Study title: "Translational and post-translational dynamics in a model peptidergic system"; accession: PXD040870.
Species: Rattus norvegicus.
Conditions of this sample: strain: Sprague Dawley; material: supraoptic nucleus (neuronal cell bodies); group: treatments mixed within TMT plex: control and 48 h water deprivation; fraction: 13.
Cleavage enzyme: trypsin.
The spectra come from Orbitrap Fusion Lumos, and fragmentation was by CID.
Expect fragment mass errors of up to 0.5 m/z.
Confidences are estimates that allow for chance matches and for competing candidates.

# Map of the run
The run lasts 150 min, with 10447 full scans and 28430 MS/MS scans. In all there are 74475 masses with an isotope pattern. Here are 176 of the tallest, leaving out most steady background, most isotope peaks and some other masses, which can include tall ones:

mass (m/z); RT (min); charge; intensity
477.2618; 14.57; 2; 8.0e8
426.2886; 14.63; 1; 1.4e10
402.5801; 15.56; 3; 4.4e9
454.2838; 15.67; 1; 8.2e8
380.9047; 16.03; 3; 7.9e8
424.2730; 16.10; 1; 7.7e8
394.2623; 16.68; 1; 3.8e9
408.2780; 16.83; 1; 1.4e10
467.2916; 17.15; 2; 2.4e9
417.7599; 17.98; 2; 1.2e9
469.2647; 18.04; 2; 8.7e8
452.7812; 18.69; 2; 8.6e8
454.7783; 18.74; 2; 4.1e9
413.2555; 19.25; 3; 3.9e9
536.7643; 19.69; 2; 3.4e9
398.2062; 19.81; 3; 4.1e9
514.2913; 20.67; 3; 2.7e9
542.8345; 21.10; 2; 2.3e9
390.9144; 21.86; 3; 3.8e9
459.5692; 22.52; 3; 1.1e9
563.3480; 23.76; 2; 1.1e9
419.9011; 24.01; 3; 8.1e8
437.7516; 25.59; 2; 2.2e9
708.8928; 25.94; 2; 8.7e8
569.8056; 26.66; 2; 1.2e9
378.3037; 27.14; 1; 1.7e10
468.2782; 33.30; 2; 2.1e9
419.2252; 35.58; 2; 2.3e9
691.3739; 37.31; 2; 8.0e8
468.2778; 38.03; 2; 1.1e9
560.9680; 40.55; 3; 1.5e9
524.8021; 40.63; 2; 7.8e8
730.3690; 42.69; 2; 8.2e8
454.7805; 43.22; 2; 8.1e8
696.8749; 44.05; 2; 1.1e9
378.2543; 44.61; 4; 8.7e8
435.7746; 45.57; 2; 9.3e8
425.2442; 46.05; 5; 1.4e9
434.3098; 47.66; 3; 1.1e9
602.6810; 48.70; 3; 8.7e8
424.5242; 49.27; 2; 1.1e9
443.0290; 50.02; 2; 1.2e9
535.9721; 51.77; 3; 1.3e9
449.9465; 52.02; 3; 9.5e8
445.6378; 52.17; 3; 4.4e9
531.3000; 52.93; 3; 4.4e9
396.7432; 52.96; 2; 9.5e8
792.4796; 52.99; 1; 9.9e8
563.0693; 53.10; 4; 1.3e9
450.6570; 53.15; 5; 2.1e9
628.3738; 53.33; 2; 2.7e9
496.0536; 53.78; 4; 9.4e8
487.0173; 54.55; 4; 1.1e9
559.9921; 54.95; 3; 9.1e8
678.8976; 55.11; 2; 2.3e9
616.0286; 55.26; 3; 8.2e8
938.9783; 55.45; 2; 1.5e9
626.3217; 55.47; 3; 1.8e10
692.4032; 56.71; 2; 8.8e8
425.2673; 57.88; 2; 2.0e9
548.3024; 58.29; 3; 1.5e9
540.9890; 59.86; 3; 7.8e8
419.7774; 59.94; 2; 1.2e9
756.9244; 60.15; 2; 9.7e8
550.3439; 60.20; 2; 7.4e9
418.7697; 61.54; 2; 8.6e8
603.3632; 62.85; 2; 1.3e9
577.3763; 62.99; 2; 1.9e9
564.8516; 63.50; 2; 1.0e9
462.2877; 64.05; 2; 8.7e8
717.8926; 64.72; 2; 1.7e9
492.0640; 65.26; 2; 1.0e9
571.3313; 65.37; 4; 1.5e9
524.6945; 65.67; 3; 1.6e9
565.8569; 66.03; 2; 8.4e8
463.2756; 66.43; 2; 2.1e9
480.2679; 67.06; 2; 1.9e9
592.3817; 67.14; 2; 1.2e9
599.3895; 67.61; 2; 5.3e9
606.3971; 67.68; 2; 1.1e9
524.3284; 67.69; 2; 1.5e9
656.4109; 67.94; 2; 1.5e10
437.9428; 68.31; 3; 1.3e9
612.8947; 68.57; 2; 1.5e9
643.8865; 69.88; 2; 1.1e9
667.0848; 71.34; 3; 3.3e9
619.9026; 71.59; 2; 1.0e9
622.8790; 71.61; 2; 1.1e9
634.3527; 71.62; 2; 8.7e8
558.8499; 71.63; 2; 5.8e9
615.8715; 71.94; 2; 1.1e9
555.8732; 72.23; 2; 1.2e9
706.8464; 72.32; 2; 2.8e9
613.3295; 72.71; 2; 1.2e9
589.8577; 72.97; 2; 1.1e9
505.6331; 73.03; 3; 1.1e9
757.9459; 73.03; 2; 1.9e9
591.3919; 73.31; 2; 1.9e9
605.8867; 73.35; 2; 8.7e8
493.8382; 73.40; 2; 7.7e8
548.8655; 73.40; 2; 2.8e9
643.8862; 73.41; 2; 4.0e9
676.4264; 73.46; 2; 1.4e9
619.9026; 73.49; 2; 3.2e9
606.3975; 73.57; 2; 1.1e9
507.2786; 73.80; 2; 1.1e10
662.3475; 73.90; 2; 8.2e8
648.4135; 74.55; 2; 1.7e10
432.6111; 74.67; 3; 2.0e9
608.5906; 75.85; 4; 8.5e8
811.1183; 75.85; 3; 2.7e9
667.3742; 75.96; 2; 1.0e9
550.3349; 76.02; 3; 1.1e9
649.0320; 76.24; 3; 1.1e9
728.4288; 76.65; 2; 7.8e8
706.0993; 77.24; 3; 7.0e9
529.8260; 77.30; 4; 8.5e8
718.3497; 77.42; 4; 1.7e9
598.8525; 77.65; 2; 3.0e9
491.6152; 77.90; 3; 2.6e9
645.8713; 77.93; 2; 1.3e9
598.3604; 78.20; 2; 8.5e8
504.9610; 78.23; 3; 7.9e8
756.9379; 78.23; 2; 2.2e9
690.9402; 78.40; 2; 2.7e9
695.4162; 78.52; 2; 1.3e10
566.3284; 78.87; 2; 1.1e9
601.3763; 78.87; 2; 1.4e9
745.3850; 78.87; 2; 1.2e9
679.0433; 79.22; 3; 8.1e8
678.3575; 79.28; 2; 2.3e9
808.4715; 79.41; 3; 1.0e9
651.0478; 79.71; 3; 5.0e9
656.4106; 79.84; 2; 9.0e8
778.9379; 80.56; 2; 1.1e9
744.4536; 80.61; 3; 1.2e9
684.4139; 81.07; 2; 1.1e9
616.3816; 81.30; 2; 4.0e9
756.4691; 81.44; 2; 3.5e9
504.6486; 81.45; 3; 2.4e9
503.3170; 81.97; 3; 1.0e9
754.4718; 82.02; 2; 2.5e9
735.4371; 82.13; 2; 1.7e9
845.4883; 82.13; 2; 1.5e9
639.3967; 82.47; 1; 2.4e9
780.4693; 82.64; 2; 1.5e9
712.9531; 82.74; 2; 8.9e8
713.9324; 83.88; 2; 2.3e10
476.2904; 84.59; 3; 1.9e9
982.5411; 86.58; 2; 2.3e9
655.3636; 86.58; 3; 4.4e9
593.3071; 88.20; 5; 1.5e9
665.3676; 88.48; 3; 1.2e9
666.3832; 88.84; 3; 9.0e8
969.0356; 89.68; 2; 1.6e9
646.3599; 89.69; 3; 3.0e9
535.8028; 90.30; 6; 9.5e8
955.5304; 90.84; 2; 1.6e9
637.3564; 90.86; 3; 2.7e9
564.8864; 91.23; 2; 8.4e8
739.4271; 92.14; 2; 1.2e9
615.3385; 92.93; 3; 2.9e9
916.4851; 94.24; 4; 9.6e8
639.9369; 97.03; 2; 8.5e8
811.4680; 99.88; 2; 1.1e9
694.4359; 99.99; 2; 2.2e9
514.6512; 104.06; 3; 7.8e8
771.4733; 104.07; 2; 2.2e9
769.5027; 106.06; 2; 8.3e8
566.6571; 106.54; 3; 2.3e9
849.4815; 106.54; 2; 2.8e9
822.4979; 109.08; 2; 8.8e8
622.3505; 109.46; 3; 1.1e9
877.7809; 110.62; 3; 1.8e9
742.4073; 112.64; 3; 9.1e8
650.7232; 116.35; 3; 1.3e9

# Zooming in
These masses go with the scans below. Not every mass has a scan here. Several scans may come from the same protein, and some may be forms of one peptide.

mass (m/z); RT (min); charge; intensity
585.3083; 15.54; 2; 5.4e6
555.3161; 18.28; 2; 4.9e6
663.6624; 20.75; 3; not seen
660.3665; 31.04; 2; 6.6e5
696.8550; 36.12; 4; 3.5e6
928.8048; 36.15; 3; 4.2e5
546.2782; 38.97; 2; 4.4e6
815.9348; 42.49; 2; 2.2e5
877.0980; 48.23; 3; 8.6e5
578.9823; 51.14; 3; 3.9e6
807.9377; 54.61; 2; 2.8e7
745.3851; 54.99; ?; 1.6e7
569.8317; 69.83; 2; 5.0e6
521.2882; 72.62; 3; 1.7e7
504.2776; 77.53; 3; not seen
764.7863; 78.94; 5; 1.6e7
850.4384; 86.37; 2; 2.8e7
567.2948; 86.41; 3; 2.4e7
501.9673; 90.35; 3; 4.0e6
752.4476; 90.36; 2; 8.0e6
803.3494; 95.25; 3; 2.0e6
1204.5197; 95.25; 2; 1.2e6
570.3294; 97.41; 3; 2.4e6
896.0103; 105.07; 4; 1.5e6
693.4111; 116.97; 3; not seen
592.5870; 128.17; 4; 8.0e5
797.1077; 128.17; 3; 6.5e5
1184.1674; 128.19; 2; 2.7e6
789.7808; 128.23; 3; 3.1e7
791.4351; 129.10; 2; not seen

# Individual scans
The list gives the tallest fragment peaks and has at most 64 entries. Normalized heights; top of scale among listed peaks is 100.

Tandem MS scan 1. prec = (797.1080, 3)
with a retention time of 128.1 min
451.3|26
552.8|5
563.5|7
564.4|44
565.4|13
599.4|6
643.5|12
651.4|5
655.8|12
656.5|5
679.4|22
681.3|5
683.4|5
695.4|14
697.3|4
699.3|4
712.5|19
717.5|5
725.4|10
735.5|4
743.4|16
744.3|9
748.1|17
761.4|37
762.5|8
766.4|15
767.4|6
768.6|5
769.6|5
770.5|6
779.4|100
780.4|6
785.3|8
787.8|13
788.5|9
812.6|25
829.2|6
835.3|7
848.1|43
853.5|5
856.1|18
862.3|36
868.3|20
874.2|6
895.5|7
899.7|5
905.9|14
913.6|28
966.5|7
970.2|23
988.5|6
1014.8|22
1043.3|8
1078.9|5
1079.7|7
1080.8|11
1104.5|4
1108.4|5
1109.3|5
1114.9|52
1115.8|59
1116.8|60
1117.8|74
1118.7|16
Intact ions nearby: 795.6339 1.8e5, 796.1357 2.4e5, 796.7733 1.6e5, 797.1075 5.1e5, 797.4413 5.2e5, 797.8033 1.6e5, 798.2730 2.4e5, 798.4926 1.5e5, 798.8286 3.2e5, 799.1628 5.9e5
Explained peaks: no assignments
Putative IDs: none found

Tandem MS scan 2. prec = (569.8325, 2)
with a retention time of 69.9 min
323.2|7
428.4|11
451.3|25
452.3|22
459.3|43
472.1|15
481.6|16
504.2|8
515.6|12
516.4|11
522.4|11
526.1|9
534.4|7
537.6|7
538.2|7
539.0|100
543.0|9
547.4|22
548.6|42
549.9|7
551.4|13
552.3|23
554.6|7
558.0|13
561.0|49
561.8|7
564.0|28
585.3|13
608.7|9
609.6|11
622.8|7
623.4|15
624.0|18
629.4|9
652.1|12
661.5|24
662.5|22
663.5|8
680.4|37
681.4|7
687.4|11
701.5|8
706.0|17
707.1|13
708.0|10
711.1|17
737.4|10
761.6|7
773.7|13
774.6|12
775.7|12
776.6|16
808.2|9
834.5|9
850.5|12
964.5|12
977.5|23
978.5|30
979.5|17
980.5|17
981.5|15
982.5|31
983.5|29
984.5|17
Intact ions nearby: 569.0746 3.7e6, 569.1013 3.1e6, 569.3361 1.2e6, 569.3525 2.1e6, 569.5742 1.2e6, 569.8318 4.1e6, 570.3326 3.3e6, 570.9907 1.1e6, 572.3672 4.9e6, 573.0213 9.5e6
Explained peaks:
  459.3 y4
  687.4 y6
  551.4 b2
  680.4 b3
  737.4 b4
  850.5 b5
  964.5 b6
  534.4 b2-NH3
  561.0 prec-H2O²⁺
  681.4 b3 13C
Putative IDs:
* (+304.21)-FVEGLNR - 0.98
Protein: GATOR1 complex protein DEPDC5 (Depdc5, A0A8I5YBC5)

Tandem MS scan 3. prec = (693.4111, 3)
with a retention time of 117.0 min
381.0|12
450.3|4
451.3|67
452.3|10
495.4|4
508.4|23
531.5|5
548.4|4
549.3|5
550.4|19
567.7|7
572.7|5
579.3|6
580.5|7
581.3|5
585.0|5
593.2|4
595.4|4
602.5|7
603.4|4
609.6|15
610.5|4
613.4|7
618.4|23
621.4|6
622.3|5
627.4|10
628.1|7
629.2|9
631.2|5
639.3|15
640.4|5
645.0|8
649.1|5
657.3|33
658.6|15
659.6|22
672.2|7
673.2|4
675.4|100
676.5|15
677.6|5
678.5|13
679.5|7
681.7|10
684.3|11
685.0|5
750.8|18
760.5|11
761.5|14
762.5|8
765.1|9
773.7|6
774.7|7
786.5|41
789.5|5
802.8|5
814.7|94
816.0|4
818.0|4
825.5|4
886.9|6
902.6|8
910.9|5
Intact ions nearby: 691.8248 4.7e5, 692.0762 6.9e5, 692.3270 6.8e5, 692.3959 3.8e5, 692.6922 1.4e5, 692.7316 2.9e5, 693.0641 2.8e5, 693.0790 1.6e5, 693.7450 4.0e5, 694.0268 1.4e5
Explained peaks:
  451.3 y1
  550.4 y2
  678.5 y3
  825.5 y4
  789.5 b5
  902.6 b6
  627.4 b9²⁺
  765.1 b11²⁺
  814.7 b12²⁺
  618.4 b9-H2O²⁺
  761.5 a5
  452.3 y1 13C
  679.5 y3 13C
Putative IDs:
* (+304.21)-LSGNILSYTFQVK(+304.21) - 0.99
Protein: Complement component C7 (C7, A0ABK0M8W6)

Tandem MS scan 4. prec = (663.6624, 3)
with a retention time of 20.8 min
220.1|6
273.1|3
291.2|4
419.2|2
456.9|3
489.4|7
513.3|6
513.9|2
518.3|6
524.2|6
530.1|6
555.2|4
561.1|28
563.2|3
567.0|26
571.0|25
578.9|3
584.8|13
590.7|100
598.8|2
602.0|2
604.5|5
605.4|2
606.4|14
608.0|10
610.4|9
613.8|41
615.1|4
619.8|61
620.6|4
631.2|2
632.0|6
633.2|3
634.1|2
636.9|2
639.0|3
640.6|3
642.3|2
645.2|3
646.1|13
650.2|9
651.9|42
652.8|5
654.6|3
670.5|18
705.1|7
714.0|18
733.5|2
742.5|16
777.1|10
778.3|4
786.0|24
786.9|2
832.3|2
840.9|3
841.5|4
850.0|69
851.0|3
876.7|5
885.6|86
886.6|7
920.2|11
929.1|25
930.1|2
Explained peaks:
  220.1 y2
  291.2 y3
  419.2 y4
  563.2 y6
  650.2 y7
  571.0 b7²⁺
  606.4 b8²⁺
  670.5 b9²⁺
  714.0 b10²⁺
  742.5 b11²⁺
  786.0 b12²⁺
  850.0 b13²⁺
  567.0 b13³⁺
  885.6 b14²⁺
  590.7 b14³⁺
  929.1 b15²⁺
  619.8 b15³⁺
  777.1 b12-H2O²⁺
  920.2 b15-H2O²⁺
Putative IDs:
* (+304.21)-REHANIDAQSGSQASN - 0.99
Protein: NAD-dependent protein deacetylase sirtuin-2 (Sirt2, Q5RJQ4)

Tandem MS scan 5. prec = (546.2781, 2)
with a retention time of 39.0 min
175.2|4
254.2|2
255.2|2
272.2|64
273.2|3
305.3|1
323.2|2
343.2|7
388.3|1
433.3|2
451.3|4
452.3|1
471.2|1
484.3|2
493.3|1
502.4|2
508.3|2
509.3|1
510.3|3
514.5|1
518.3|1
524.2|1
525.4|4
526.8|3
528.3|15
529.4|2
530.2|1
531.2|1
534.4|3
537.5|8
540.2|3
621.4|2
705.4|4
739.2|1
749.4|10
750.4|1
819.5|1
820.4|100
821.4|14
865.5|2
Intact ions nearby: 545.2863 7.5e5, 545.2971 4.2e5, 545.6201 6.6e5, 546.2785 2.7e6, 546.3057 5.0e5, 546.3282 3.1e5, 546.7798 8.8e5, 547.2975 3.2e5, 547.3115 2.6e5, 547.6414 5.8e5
Explained peaks:
  175.2 y1
  272.2 y2
  705.4 b4
  820.4 b5
  254.2 y2-H2O
  537.5 prec-H2O²⁺
  821.4 b5 13C
Putative IDs:
* (+304.21)-GMPDDPR - 0.95
Protein: SWI/SNF-related matrix-associated actin-dependent regulator of chromatin subfamily A member 4 (Smarca4, Q8K1P7)

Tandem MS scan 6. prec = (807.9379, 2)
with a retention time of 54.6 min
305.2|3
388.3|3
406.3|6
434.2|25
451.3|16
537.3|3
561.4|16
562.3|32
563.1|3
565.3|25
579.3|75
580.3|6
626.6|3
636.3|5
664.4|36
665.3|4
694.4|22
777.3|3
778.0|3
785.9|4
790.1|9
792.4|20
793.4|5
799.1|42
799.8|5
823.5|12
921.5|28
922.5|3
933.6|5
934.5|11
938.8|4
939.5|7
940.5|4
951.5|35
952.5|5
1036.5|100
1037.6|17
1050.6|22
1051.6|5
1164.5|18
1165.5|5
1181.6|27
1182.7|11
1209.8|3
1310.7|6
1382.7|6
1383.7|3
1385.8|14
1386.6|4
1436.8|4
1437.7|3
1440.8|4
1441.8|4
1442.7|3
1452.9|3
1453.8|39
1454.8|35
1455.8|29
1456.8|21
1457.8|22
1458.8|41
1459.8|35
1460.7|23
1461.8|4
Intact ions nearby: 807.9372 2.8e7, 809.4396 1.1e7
Explained peaks:
  451.3 y1
  579.3 y2
  694.4 y3
  823.5 y4
  951.5 y5
  1050.6 y6
  1181.6 y7
  434.2 b1
  565.3 b2
  664.4 b3
  792.4 b4
  921.5 b5
  1036.5 b6
  1164.5 b7
  561.4 y2-H2O
  562.3 y2-NH3
  933.6 y5-H2O
  934.5 y5-NH3
  406.3 a1
  537.3 a2
  636.3 a3
  799.1 prec-H2O²⁺
  580.3 y2 13C
  665.3 b3 13C
  793.4 b4 13C
  922.5 b5 13C
  952.5 y5 13C
  1037.6 b6 13C
  1051.6 y6 13C
  1165.5 b7 13C
  1182.7 y7 13C
Putative IDs:
* (+304.21)-EMVQEDQK(+304.21) - 0.99
Protein: Golgi associated, gamma adaptin ear containing, ARF binding protein 1 (Gga1, A0A8I6GLY6)

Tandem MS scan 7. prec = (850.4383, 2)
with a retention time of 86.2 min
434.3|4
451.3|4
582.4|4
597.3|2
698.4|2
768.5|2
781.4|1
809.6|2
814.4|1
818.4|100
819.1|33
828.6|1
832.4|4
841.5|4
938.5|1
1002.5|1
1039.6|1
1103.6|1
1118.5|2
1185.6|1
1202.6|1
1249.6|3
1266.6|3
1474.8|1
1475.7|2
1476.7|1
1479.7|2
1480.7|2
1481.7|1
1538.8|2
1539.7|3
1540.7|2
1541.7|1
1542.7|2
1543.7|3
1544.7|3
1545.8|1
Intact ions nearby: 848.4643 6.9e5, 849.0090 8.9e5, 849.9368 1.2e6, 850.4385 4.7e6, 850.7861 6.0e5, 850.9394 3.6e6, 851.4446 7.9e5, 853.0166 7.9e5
Explained peaks:
  451.3 y1
  582.4 y2
  768.5 y3
  1266.6 y7
  597.3 b2
  698.4 b3
  1118.5 b6
  1249.6 b7
  841.5 prec-H2O²⁺
Putative IDs:
* (+304.21)-EYTM(+15.99)SWMK(+304.21) - 0.90
Protein: NAD-dependent protein deacetylase sirtuin-2 (Sirt2, Q5RJQ4)

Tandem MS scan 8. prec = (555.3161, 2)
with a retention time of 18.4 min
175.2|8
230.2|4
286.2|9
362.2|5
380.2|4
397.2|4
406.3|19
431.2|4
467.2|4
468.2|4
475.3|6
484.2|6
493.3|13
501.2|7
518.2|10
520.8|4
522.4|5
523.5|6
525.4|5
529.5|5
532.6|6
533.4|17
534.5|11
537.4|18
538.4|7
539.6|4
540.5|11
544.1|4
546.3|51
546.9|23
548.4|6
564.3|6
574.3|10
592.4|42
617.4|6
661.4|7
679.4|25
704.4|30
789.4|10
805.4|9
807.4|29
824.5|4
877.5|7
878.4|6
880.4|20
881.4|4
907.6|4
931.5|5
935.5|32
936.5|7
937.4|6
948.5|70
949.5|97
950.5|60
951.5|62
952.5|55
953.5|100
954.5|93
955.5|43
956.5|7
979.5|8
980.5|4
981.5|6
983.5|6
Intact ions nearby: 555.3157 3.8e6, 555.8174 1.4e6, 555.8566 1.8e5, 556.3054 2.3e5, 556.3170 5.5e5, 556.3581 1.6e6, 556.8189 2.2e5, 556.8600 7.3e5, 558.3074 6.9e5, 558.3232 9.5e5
Explained peaks:
  175.2 y1
  431.2 y3
  518.2 y4
  617.4 y5
  704.4 y6
  406.3 b1
  493.3 b2
  592.4 b3
  679.4 b4
  807.4 b5
  935.5 b6
  286.2 y2-NH3
  501.2 y4-NH3
  475.3 b2-H2O
  574.3 b3-H2O
  661.4 b4-H2O
  789.4 b5-H2O
  564.3 a3
  907.6 a6
  546.3 prec-H2O²⁺
  936.5 b6 13C
Putative IDs:
* (+304.21)-TSVSQQR - 0.99
Protein: protein-lysine 6-oxidase (Loxl1, A6J500)

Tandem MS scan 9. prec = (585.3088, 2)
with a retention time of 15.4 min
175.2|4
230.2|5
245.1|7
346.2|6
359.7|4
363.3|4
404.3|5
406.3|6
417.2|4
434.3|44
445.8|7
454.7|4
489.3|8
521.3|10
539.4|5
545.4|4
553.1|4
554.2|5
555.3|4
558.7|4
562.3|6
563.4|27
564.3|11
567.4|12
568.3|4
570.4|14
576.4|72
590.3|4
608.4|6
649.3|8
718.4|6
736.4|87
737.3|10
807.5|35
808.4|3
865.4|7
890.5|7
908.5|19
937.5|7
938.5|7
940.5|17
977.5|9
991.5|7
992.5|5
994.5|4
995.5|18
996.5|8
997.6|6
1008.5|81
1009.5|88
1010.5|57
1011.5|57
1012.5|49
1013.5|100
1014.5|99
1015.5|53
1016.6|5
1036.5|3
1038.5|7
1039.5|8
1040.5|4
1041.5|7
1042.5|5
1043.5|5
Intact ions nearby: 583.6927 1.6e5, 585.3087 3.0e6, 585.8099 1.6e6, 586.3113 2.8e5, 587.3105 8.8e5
Explained peaks:
  175.2 y1
  363.3 y3
  562.3 y5
  649.3 y6
  736.4 y7
  521.3 b2
  608.4 b3
  807.5 b5
  908.5 b6
  995.5 b7
  245.1 y2-NH3
  346.2 y3-NH3
  417.2 y4-NH3
  590.3 b3-H2O
  890.5 b6-H2O
  977.5 b7-H2O
  406.3 a1
  434.3 y4 or b1
  576.4 prec-H2O²⁺
  737.3 y7 13C
  808.4 b5 13C
  996.5 b7 13C
Putative IDs:
* (+304.21)-ESSQATSR - 0.99
Protein: Vacuolar protein sorting-associated protein 45 (Vps45, O08700)

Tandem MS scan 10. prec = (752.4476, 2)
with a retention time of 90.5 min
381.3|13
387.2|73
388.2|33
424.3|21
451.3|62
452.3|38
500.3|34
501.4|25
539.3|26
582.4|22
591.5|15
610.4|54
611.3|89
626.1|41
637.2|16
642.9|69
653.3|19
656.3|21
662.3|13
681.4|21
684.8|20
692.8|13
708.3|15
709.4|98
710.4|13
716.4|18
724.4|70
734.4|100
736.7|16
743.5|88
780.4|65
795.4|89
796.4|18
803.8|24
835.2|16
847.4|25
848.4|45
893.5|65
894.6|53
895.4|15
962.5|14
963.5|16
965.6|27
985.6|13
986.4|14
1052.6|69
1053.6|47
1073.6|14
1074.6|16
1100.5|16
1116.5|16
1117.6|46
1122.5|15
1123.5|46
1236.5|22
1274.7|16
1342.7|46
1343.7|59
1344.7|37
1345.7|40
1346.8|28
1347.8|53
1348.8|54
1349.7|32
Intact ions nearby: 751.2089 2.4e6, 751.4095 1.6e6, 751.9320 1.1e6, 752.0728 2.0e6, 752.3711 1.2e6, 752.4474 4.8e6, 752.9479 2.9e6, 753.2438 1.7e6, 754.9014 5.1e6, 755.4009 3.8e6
Explained peaks:
  451.3 y1
  611.3 y2
  724.4 y3
  795.4 y4
  894.6 y5
  965.6 y6
  1052.6 y7
  539.3 b2
  610.4 b3
  709.4 b4
  780.4 b5
  893.5 b6
  424.3 a1
  582.4 a3
  681.4 a4
  743.5 prec-H2O²⁺
  710.4 b4 13C
  796.4 y4 13C
  895.4 y5 13C
Putative IDs:
* (+304.21)-FSAVALC(+57.02)K(+304.21) - 0.99
Protein: Ubiquitin carboxyl-terminal hydrolase isozyme L1 (Uchl1, Q00981)

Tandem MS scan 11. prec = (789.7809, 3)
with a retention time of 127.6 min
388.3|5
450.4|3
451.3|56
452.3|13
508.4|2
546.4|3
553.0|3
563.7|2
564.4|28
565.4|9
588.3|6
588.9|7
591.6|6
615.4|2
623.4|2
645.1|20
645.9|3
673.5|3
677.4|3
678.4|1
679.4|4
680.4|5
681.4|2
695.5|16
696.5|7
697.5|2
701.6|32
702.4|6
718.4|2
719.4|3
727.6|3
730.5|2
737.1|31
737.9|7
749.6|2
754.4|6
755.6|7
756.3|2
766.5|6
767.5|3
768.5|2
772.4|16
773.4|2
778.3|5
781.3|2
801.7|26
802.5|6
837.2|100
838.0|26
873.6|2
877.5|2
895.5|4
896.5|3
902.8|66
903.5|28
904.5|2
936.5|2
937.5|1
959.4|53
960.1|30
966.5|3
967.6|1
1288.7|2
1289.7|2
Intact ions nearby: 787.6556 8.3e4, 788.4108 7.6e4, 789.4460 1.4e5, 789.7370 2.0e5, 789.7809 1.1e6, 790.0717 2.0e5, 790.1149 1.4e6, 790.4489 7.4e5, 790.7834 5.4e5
Explained peaks:
  451.3 y1
  564.4 y2
  695.5 y3
  766.5 y4
  895.5 y5
  966.5 y6
  679.4 b4
  553.0 b8²⁺
  1288.7 b10
  645.1 b10²⁺
  701.6 b11²⁺
  737.1 b12²⁺
  801.7 b13²⁺
  837.2 b14²⁺
  902.8 b15²⁺
  959.4 b16²⁺
  546.4 y2-H2O
  677.4 y3-H2O
  452.3 y1 13C
  565.4 y2 13C
  678.4 y3-H2O 13C
  696.5 y3 13C
  767.5 y4 13C
  896.5 y5 13C
  967.6 y6 13C
  1289.7 b10 13C
Putative IDs:
* (+304.21)-GPGYPQAEALLAEAMLK(+304.21) - 0.90
Protein: Endophilin-A1 (Sh3gl2, O35179)

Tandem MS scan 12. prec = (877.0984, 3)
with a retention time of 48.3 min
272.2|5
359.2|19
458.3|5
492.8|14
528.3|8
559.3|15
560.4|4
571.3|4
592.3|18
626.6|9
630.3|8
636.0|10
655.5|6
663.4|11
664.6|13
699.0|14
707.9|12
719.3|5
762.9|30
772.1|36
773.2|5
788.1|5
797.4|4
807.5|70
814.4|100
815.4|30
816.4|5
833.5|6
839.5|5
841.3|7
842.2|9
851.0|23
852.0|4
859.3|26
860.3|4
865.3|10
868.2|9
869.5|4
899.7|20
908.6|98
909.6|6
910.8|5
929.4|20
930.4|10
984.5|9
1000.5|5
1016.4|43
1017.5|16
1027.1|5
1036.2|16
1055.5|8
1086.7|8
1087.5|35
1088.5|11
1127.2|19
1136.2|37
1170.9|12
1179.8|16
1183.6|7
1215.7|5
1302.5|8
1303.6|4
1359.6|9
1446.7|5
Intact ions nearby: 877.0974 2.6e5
Explained peaks:
  272.2 y2
  359.2 y3
  458.3 y4
  559.3 y5
  630.3 y6
  814.4 y8
  929.4 y9
  1016.4 y10
  1087.5 y11
  1215.7 y12
  1302.5 y13
  1359.6 y14
  1446.7 y15
  788.1 y16²⁺
  571.3 b2
  869.5 b5
  984.5 b6
  492.8 b6²⁺
  1055.5 b7
  528.3 b7²⁺
  1183.6 b8
  592.3 b8²⁺
  636.0 b9²⁺
  664.6 b10²⁺
  707.9 b11²⁺
  772.1 b12²⁺
  807.5 b13²⁺
  851.0 b14²⁺
  908.6 b15²⁺
  1000.5 b17²⁺
  1036.2 b18²⁺
  1086.7 b19²⁺
  1136.2 b20²⁺
  1179.8 b21²⁺
  797.4 y8-NH3
  699.0 b11-H2O²⁺
  762.9 b12-H2O²⁺
  1027.1 b18-H2O²⁺
  1127.2 b20-H2O²⁺
  560.4 y5 13C
  815.4 y8 13C
  930.4 y9 13C
  1017.5 y10 13C
  1088.5 y11 13C
  1303.6 y13 13C
Putative IDs:
* (+304.21)-EHANIDAQSGSQASN(+0.98)PSATVSPR - 0.99
Protein: NAD-dependent protein deacetylase sirtuin-2 (Sirt2, Q5RJQ4)

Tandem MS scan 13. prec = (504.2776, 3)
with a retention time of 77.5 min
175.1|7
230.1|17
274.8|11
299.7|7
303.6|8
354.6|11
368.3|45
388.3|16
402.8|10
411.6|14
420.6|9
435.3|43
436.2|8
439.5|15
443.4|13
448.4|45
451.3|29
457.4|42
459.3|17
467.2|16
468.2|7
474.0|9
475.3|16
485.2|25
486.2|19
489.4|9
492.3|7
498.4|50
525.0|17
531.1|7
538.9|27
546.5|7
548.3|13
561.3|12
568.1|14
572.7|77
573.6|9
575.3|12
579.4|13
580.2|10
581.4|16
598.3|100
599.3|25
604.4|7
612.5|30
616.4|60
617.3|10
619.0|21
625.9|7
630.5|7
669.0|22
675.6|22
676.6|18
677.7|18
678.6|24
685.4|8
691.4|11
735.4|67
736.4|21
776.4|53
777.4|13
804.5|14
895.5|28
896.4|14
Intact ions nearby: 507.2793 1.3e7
Explained peaks:
  175.1 y1
  435.3 y3
  598.3 y4
  299.7 y4²⁺
  735.4 y5
  368.3 y5²⁺
  895.5 y6
  448.4 y6²⁺
  616.4 b3
  776.4 b4
  457.4 b5²⁺
  538.9 b6²⁺
  612.5 b7²⁺
  669.0 b8²⁺
  485.2 b2-H2O
  475.3 a2
  498.4 prec-H2O³⁺
  436.2 y3 13C
  599.3 y4 13C
  617.3 b3 13C
  736.4 y5 13C
  777.4 b4 13C
  896.4 y6 13C
Putative IDs:
* (+304.21)-PTIC(+57.02)HYFIR - 0.99
Protein: NAD-dependent protein deacetylase sirtuin-2 (Sirt2, Q5RJQ4)

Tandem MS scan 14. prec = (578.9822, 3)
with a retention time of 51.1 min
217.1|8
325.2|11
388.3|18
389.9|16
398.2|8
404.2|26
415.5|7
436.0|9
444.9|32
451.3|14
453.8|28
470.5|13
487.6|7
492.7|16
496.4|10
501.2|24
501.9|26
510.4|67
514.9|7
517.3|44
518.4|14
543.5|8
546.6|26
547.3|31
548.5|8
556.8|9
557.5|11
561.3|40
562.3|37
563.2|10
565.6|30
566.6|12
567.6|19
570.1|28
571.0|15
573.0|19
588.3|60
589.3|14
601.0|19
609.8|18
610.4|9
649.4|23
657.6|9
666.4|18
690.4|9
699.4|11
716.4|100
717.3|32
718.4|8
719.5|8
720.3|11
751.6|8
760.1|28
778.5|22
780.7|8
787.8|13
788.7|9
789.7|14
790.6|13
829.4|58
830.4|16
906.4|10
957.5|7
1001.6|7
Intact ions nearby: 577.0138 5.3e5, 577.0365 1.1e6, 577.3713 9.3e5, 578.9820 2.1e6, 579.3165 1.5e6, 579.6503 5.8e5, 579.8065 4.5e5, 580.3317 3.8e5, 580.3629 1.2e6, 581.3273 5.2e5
Explained peaks:
  404.2 y3
  517.3 y4
  588.3 y5
  716.4 y6
  829.4 y7
  415.5 y7²⁺
  957.5 y8
  760.1 y10²⁺
  217.1 b2
  649.4 b3
  325.2 b3²⁺
  778.5 b4
  389.9 b4²⁺
  906.4 b5
  453.8 b5²⁺
  510.4 b6²⁺
  609.8 b8²⁺
  666.4 b9²⁺
  780.7 b11²⁺
  1001.6 b6-H2O
  601.0 b8-H2O²⁺
  573.0 prec-H2O³⁺
  518.4 y4 13C
  589.3 y5 13C
  717.3 y6 13C
  830.4 y7 13C
Putative IDs:
* SEK(+304.21)EQLQALNDR - 0.99
Protein: Neurofilament heavy polypeptide (Nefh, P16884)

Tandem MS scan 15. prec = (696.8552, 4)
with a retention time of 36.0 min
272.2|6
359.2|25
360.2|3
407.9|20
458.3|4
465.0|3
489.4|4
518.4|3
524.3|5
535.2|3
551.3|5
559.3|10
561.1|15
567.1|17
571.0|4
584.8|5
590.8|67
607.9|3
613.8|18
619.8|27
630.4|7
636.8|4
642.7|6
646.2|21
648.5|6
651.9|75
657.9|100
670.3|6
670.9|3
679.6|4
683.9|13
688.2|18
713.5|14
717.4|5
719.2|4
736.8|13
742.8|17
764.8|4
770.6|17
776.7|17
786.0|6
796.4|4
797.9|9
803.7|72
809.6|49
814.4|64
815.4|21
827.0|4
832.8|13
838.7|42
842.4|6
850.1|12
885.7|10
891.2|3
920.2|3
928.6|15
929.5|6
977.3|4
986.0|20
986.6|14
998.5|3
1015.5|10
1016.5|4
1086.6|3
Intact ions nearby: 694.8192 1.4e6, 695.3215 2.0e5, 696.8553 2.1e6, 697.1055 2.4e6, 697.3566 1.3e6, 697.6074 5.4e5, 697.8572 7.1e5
Against scan 4, the neutral mass is about 795.43 Da heavier. Recurring here: scan 4's b7²⁺, b12²⁺, b13²⁺, b13³⁺, b14²⁺, b14³⁺ and b15³⁺. Shifted by that mass: scan 4's y2 to 1015.5 (y10 here), y3 to 1086.6 (y11 here).
Explained peaks:
  272.2 y2
  359.2 y3
  458.3 y4
  559.3 y5
  630.4 y6
  717.4 y7
  814.4 y8
  407.9 y8²⁺
  928.6 y9
  465.0 y9²⁺
  1015.5 y10
  1086.6 y11
  607.9 y12²⁺
  571.0 b7²⁺
  786.0 b12²⁺
  850.1 b13²⁺
  567.1 b13³⁺
  885.7 b14²⁺
  590.8 b14³⁺
  619.8 b15³⁺
  986.0 b16²⁺
  657.9 b16³⁺
  776.7 b20³⁺
  809.6 b21³⁺
  838.7 b22³⁺
  796.4 y8-H2O
  742.8 b11²⁺ or b19³⁺
  360.2 y3 13C
  815.4 y8 13C
  929.5 y9 13C
  1016.5 y10 13C
Putative IDs:
* (+304.21)-REHANIDAQSGSQASNPSATVSPR - 0.99
Protein: NAD-dependent protein deacetylase sirtuin-2 (Sirt2, Q5RJQ4)

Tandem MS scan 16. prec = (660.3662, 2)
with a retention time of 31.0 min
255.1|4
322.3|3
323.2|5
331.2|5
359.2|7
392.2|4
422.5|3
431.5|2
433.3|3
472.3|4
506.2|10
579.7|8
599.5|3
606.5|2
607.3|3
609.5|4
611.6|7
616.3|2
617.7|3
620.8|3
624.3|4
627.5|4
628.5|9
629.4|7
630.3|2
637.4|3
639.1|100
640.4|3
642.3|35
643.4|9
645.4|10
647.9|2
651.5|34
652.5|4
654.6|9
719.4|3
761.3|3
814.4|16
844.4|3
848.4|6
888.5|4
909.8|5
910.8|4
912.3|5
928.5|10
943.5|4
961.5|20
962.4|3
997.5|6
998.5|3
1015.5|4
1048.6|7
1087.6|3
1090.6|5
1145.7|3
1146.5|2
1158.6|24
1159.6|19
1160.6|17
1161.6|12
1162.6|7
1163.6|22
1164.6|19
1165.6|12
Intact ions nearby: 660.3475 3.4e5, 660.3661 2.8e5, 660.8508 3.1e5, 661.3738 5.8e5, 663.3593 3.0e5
Against scan 15, this peptide measures about 1464.67 Da lighter. Recurring here: scan 15's y3, y8 and y9.
Explained peaks:
  359.2 y3
  814.4 y8
  928.5 y9
  392.2 b1
  506.2 b2
  761.3 b5
  961.5 b7
  1048.6 b8
  1145.7 b9
  255.1 y2-NH3
  844.4 b6-H2O
  943.5 b7-H2O
  651.5 prec-H2O²⁺
  962.4 b7 13C
  1146.5 b9 13C
Putative IDs:
* (+304.21)-SNPSATVSPR - 0.99
Protein: NAD-dependent protein deacetylase sirtuin-2 (Sirt2, Q5RJQ4)

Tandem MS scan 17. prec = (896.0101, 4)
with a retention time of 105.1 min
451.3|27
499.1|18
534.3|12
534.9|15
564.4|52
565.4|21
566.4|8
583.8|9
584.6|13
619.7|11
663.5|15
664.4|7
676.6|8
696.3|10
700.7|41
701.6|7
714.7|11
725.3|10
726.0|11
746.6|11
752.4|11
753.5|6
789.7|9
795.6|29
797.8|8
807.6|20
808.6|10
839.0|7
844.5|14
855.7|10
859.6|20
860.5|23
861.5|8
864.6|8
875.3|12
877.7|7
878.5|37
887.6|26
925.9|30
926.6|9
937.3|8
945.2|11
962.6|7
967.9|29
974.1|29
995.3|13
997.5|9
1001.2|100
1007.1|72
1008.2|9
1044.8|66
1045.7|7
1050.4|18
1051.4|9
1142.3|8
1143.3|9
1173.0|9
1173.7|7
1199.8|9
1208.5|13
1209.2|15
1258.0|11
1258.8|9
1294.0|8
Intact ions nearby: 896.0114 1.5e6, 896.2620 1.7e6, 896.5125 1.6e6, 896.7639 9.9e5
Explained peaks:
  451.3 y1
  564.4 y2
  663.5 y3
  807.6 y5
  937.3 y11²⁺
  1173.0 y15²⁺
  1208.5 y16²⁺
  1258.0 y17²⁺
  839.0 y17³⁺
  746.6 b5
  859.6 b6
  499.1 b7²⁺
  534.3 b8²⁺
  583.8 b9²⁺
  619.7 b10²⁺
  676.6 b11²⁺
  797.8 b13²⁺
  565.4 y2 13C
  808.6 y5 13C
Putative IDs:
* (+304.21)-GTIGLIHAVANNQDK(+304.21)LEFEDGSVLK(+304.21) - 0.99
Protein: Ubiquitin carboxyl-terminal hydrolase isozyme L1 (Uchl1, Q00981)

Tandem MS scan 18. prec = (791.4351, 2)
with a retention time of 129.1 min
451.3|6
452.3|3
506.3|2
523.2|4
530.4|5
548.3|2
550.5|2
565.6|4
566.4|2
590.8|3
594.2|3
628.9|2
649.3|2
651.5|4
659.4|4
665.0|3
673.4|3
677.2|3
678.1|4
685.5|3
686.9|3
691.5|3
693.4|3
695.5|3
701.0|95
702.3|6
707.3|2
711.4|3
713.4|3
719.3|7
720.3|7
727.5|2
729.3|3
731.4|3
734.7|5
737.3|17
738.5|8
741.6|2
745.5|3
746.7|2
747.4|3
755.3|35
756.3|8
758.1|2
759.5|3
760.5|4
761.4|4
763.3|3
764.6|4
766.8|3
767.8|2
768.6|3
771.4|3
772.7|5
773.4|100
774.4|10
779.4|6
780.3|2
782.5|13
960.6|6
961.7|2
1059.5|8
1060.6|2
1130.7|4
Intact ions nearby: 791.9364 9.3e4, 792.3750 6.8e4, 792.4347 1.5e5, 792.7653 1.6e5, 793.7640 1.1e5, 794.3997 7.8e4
Explained peaks:
  523.2 y5
  659.4 b4
  960.6 b6
  1059.5 b7
  1130.7 b8
  506.3 y5-NH3
  782.5 prec-H2O²⁺
  961.7 b6 13C
  1060.6 b7 13C
Putative IDs:
* (+304.21)-GIAIDWVAGNVY - 0.80
Protein: Prolow-density lipoprotein receptor-related protein 1 (Lrp1, G3V928), if the peptide is right

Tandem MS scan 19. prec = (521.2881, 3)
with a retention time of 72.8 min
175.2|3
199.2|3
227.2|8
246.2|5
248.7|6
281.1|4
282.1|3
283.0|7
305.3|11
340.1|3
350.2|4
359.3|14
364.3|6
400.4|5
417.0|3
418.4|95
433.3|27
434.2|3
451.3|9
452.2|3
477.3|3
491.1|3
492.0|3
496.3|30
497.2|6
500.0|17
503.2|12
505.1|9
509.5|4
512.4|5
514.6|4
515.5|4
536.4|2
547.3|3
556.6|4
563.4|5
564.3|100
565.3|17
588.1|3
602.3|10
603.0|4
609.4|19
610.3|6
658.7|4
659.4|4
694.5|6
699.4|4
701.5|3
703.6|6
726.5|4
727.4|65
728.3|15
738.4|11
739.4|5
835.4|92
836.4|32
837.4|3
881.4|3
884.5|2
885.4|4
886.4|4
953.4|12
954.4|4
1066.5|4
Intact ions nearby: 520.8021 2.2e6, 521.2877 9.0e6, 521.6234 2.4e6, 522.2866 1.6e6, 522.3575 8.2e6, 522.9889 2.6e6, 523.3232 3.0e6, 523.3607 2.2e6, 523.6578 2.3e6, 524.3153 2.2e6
Explained peaks:
  175.2 y1
  246.2 y2
  359.3 y3
  496.3 y4
  609.4 y5
  305.3 y5²⁺
  738.4 y6
  835.4 y7
  418.4 y7²⁺
  500.0 y8²⁺
  433.3 b1
  564.3 b2
  727.4 b3
  953.4 b5
  477.3 b5²⁺
  1066.5 b6
  602.3 b7²⁺
  694.5 b9²⁺
  547.3 b2-NH3
  536.4 a2
  699.4 a3
  434.2 b1 13C
  497.2 y4 13C
  610.3 y5 13C
  728.3 b3 13C
  739.4 y6 13C
  836.4 y7 13C
  954.4 b5 13C
Putative IDs:
* (+304.21)-QMYPELHIAR - 0.99
Protein: Amyloid beta precursor like protein 1 (Aplp1, A6J9X4)

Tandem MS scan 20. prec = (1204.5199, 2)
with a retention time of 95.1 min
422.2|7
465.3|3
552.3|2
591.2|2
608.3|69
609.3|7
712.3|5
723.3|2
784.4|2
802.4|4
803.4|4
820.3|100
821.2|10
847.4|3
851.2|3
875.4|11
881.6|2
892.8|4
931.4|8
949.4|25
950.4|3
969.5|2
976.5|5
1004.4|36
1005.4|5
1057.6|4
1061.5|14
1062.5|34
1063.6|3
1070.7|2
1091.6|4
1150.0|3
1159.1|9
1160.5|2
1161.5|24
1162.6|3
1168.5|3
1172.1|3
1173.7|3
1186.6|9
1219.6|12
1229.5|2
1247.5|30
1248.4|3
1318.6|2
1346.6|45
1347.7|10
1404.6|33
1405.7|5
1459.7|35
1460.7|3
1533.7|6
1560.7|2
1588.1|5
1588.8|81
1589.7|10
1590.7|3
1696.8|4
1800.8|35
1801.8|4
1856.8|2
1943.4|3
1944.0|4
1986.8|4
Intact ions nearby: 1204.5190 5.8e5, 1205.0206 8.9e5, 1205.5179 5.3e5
Explained peaks:
  422.2 y3
  608.3 y5
  723.3 y6
  820.3 y7
  949.4 y8
  1062.5 y9
  1161.5 y10
  1404.6 y12
  1533.7 y13
  1696.8 y14
  1856.8 y15
  465.3 b1
  552.3 b2
  712.3 b3
  875.4 b4
  1004.4 b5
  1061.5 b6
  1247.5 b7
  1346.6 b8
  1459.7 b9
  1588.8 b10
  1800.8 b12
  1986.8 b14
  591.2 y5-NH3
  802.4 y7-H2O
  803.4 y7-NH3
  931.4 y8-H2O
  1229.5 b7-H2O
  847.4 a4
  976.5 a5
  1219.6 a7
  1318.6 a8
  1560.7 a10
  609.3 y5 13C
  821.2 y7 13C
  950.4 y8 13C
  1005.4 b5 13C
  1063.6 y9 13C
  1162.6 y10 13C
  1248.4 b7 13C
  1405.7 y12 13C
  1460.7 b9 13C
  1589.7 b10 13C
  1801.8 b12 13C
Putative IDs:
* (+304.21)-C(+57.02)SC(+57.02)YEGWVLEPDGESC(+57.02)R - 0.99
Protein: Prolow-density lipoprotein receptor-related protein 1 (Lrp1, G3V928)

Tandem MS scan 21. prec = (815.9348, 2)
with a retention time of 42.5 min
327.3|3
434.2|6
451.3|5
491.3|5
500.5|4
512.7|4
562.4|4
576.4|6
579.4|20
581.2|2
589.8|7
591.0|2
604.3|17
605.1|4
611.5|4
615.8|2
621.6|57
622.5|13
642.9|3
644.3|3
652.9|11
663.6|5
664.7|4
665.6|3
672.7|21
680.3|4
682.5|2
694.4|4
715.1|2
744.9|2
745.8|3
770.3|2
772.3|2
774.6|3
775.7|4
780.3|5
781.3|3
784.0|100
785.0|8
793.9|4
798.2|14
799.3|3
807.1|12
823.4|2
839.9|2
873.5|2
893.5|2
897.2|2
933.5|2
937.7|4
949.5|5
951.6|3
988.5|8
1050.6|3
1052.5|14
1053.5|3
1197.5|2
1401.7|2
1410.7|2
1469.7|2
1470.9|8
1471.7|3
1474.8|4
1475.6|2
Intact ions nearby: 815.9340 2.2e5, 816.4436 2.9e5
Relative to scan 6, this peptide measures about 15.99 Da heavier. Shared peaks include that scan's y1, y2, y3, y4, y5 and y6. Moved by the same mass: that scan's b2 to 581.2, b3 to 680.3, b6 to 1052.5.
Explained peaks:
  451.3 y1
  579.4 y2
  694.4 y3
  823.4 y4
  951.6 y5
  1050.6 y6
  581.2 b2
  680.3 b3
  1052.5 b6
  562.4 y2-NH3
  933.5 y5-H2O
  807.1 prec-H2O²⁺
  1053.5 b6 13C
Putative IDs:
* (+304.21)-EM(+15.99)VQEDQK(+304.21) - 0.90
Protein: Golgi associated, gamma adaptin ear containing, ARF binding protein 1 (Gga1, A0A8I6GLY6)

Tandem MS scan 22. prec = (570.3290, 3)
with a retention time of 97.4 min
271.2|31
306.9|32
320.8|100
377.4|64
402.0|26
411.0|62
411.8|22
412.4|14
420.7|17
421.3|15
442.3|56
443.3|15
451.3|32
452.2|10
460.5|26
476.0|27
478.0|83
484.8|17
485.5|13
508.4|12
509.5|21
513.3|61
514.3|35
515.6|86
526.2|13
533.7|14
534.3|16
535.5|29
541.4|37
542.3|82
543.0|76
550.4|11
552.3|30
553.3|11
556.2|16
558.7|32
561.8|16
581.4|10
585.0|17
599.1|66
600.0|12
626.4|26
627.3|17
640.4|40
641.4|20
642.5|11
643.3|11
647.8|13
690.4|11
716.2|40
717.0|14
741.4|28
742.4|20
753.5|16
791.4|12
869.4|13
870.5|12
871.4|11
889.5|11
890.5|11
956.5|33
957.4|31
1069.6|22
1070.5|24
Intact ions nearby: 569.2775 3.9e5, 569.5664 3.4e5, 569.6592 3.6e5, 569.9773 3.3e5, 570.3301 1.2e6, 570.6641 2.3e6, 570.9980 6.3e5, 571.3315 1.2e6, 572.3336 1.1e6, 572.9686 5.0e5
Explained peaks:
  513.3 y4
  626.4 y5
  741.4 y6
  869.4 y7
  956.5 y8
  1069.6 y9
  535.5 y9²⁺
  585.0 y10²⁺
  442.3 b1
  541.4 b2
  271.2 b2²⁺
  640.4 b3
  320.8 b3²⁺
  753.5 b4
  377.4 b4²⁺
  420.7 b5²⁺
  484.8 b6²⁺
  542.3 b7²⁺
  599.1 b8²⁺
  716.2 b10²⁺
  515.6 b11³⁺
  443.3 b1 13C
  641.4 b3 13C
Putative IDs:
* (+304.21)-HVVLSQDIPHIF - 0.99
Protein: Prolow-density lipoprotein receptor-related protein 1 (Lrp1, G3V928)

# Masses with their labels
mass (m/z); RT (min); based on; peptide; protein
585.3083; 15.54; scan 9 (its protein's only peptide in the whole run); (+304.21)-ESSQATSR; Vps45 (rests on one peptide)
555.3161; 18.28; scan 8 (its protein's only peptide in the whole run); (+304.21)-TSVSQQR; Loxl1 (rests on one peptide)
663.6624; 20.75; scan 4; (+304.21)-REHANIDAQSGSQASN; Sirt2
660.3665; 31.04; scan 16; (+304.21)-SNPSATVSPR; Sirt2
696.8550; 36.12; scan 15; (+304.21)-REHANIDAQSGSQASNPSATVSPR; Sirt2
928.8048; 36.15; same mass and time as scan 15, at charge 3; (+304.21)-REHANIDAQSGSQASNPSATVSPR; Sirt2
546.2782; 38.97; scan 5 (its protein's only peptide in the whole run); (+304.21)-GMPDDPR; Smarca4 (rests on one peptide)
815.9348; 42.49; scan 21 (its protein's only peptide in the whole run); (+304.21)-EM(+15.99)VQEDQK(+304.21); Gga1 (rests on one peptide)
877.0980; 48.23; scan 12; (+304.21)-EHANIDAQSGSQASN(+0.98)PSATVSPR; Sirt2
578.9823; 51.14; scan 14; SEK(+304.21)EQLQALNDR; Nefh
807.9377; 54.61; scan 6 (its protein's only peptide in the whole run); (+304.21)-EMVQEDQK(+304.21); Gga1 (rests on one peptide)
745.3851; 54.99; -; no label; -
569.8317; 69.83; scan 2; (+304.21)-FVEGLNR; Depdc5
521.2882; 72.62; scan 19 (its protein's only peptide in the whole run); (+304.21)-QMYPELHIAR; Aplp1 (rests on one peptide)
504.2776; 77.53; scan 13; (+304.21)-PTIC(+57.02)HYFIR; Sirt2
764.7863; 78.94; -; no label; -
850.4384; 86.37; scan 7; (+304.21)-EYTM(+15.99)SWMK(+304.21); Sirt2
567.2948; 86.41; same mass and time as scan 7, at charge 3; (+304.21)-EYTM(+15.99)SWMK(+304.21); Sirt2
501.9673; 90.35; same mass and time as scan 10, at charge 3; (+304.21)-FSAVALC(+57.02)K(+304.21); Uchl1
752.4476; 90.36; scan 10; (+304.21)-FSAVALC(+57.02)K(+304.21); Uchl1
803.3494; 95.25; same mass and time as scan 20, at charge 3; (+304.21)-C(+57.02)SC(+57.02)YEGWVLEPDGESC(+57.02)R; Lrp1
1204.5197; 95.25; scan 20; (+304.21)-C(+57.02)SC(+57.02)YEGWVLEPDGESC(+57.02)R; Lrp1
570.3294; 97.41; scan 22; (+304.21)-HVVLSQDIPHIF; Lrp1
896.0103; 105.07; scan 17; (+304.21)-GTIGLIHAVANNQDK(+304.21)LEFEDGSVLK(+304.21); Uchl1
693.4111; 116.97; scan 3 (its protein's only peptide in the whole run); (+304.21)-LSGNILSYTFQVK(+304.21); Complement component C7 (A0ABK0M8W6) (rests on one peptide)
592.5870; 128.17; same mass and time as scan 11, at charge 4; (+304.21)-GPGYPQAEALLAEAMLK(+304.21); Sh3gl2
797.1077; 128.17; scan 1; no label; -
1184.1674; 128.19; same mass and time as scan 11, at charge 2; (+304.21)-GPGYPQAEALLAEAMLK(+304.21); Sh3gl2
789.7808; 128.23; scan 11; (+304.21)-GPGYPQAEALLAEAMLK(+304.21); Sh3gl2
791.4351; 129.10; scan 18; (+304.21)-GIAIDWVAGNVY (uncertain); Lrp1, if the peptide is right

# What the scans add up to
- Scans 4, 7, 12, 13, 15 and 16: 6 peptides of NAD-dependent protein deacetylase sirtuin-2 (Sirt2, Q5RJQ4). These scans cover residues 108-116, 166-173 and 309-332 of its 350 residues.
- Scans 10 and 17: 2 peptides of Ubiquitin carboxyl-terminal hydrolase isozyme L1 (Uchl1, Q00981). These scans cover residues 91-115 and 214-221 of its 223 residues.
- Scans 20 and 22: 2 peptides of Prolow-density lipoprotein receptor-related protein 1 (Lrp1, G3V928). These scans cover residues 1247-1263 and 3225-3236 of its 4545 residues. Scan 18 may belong here too.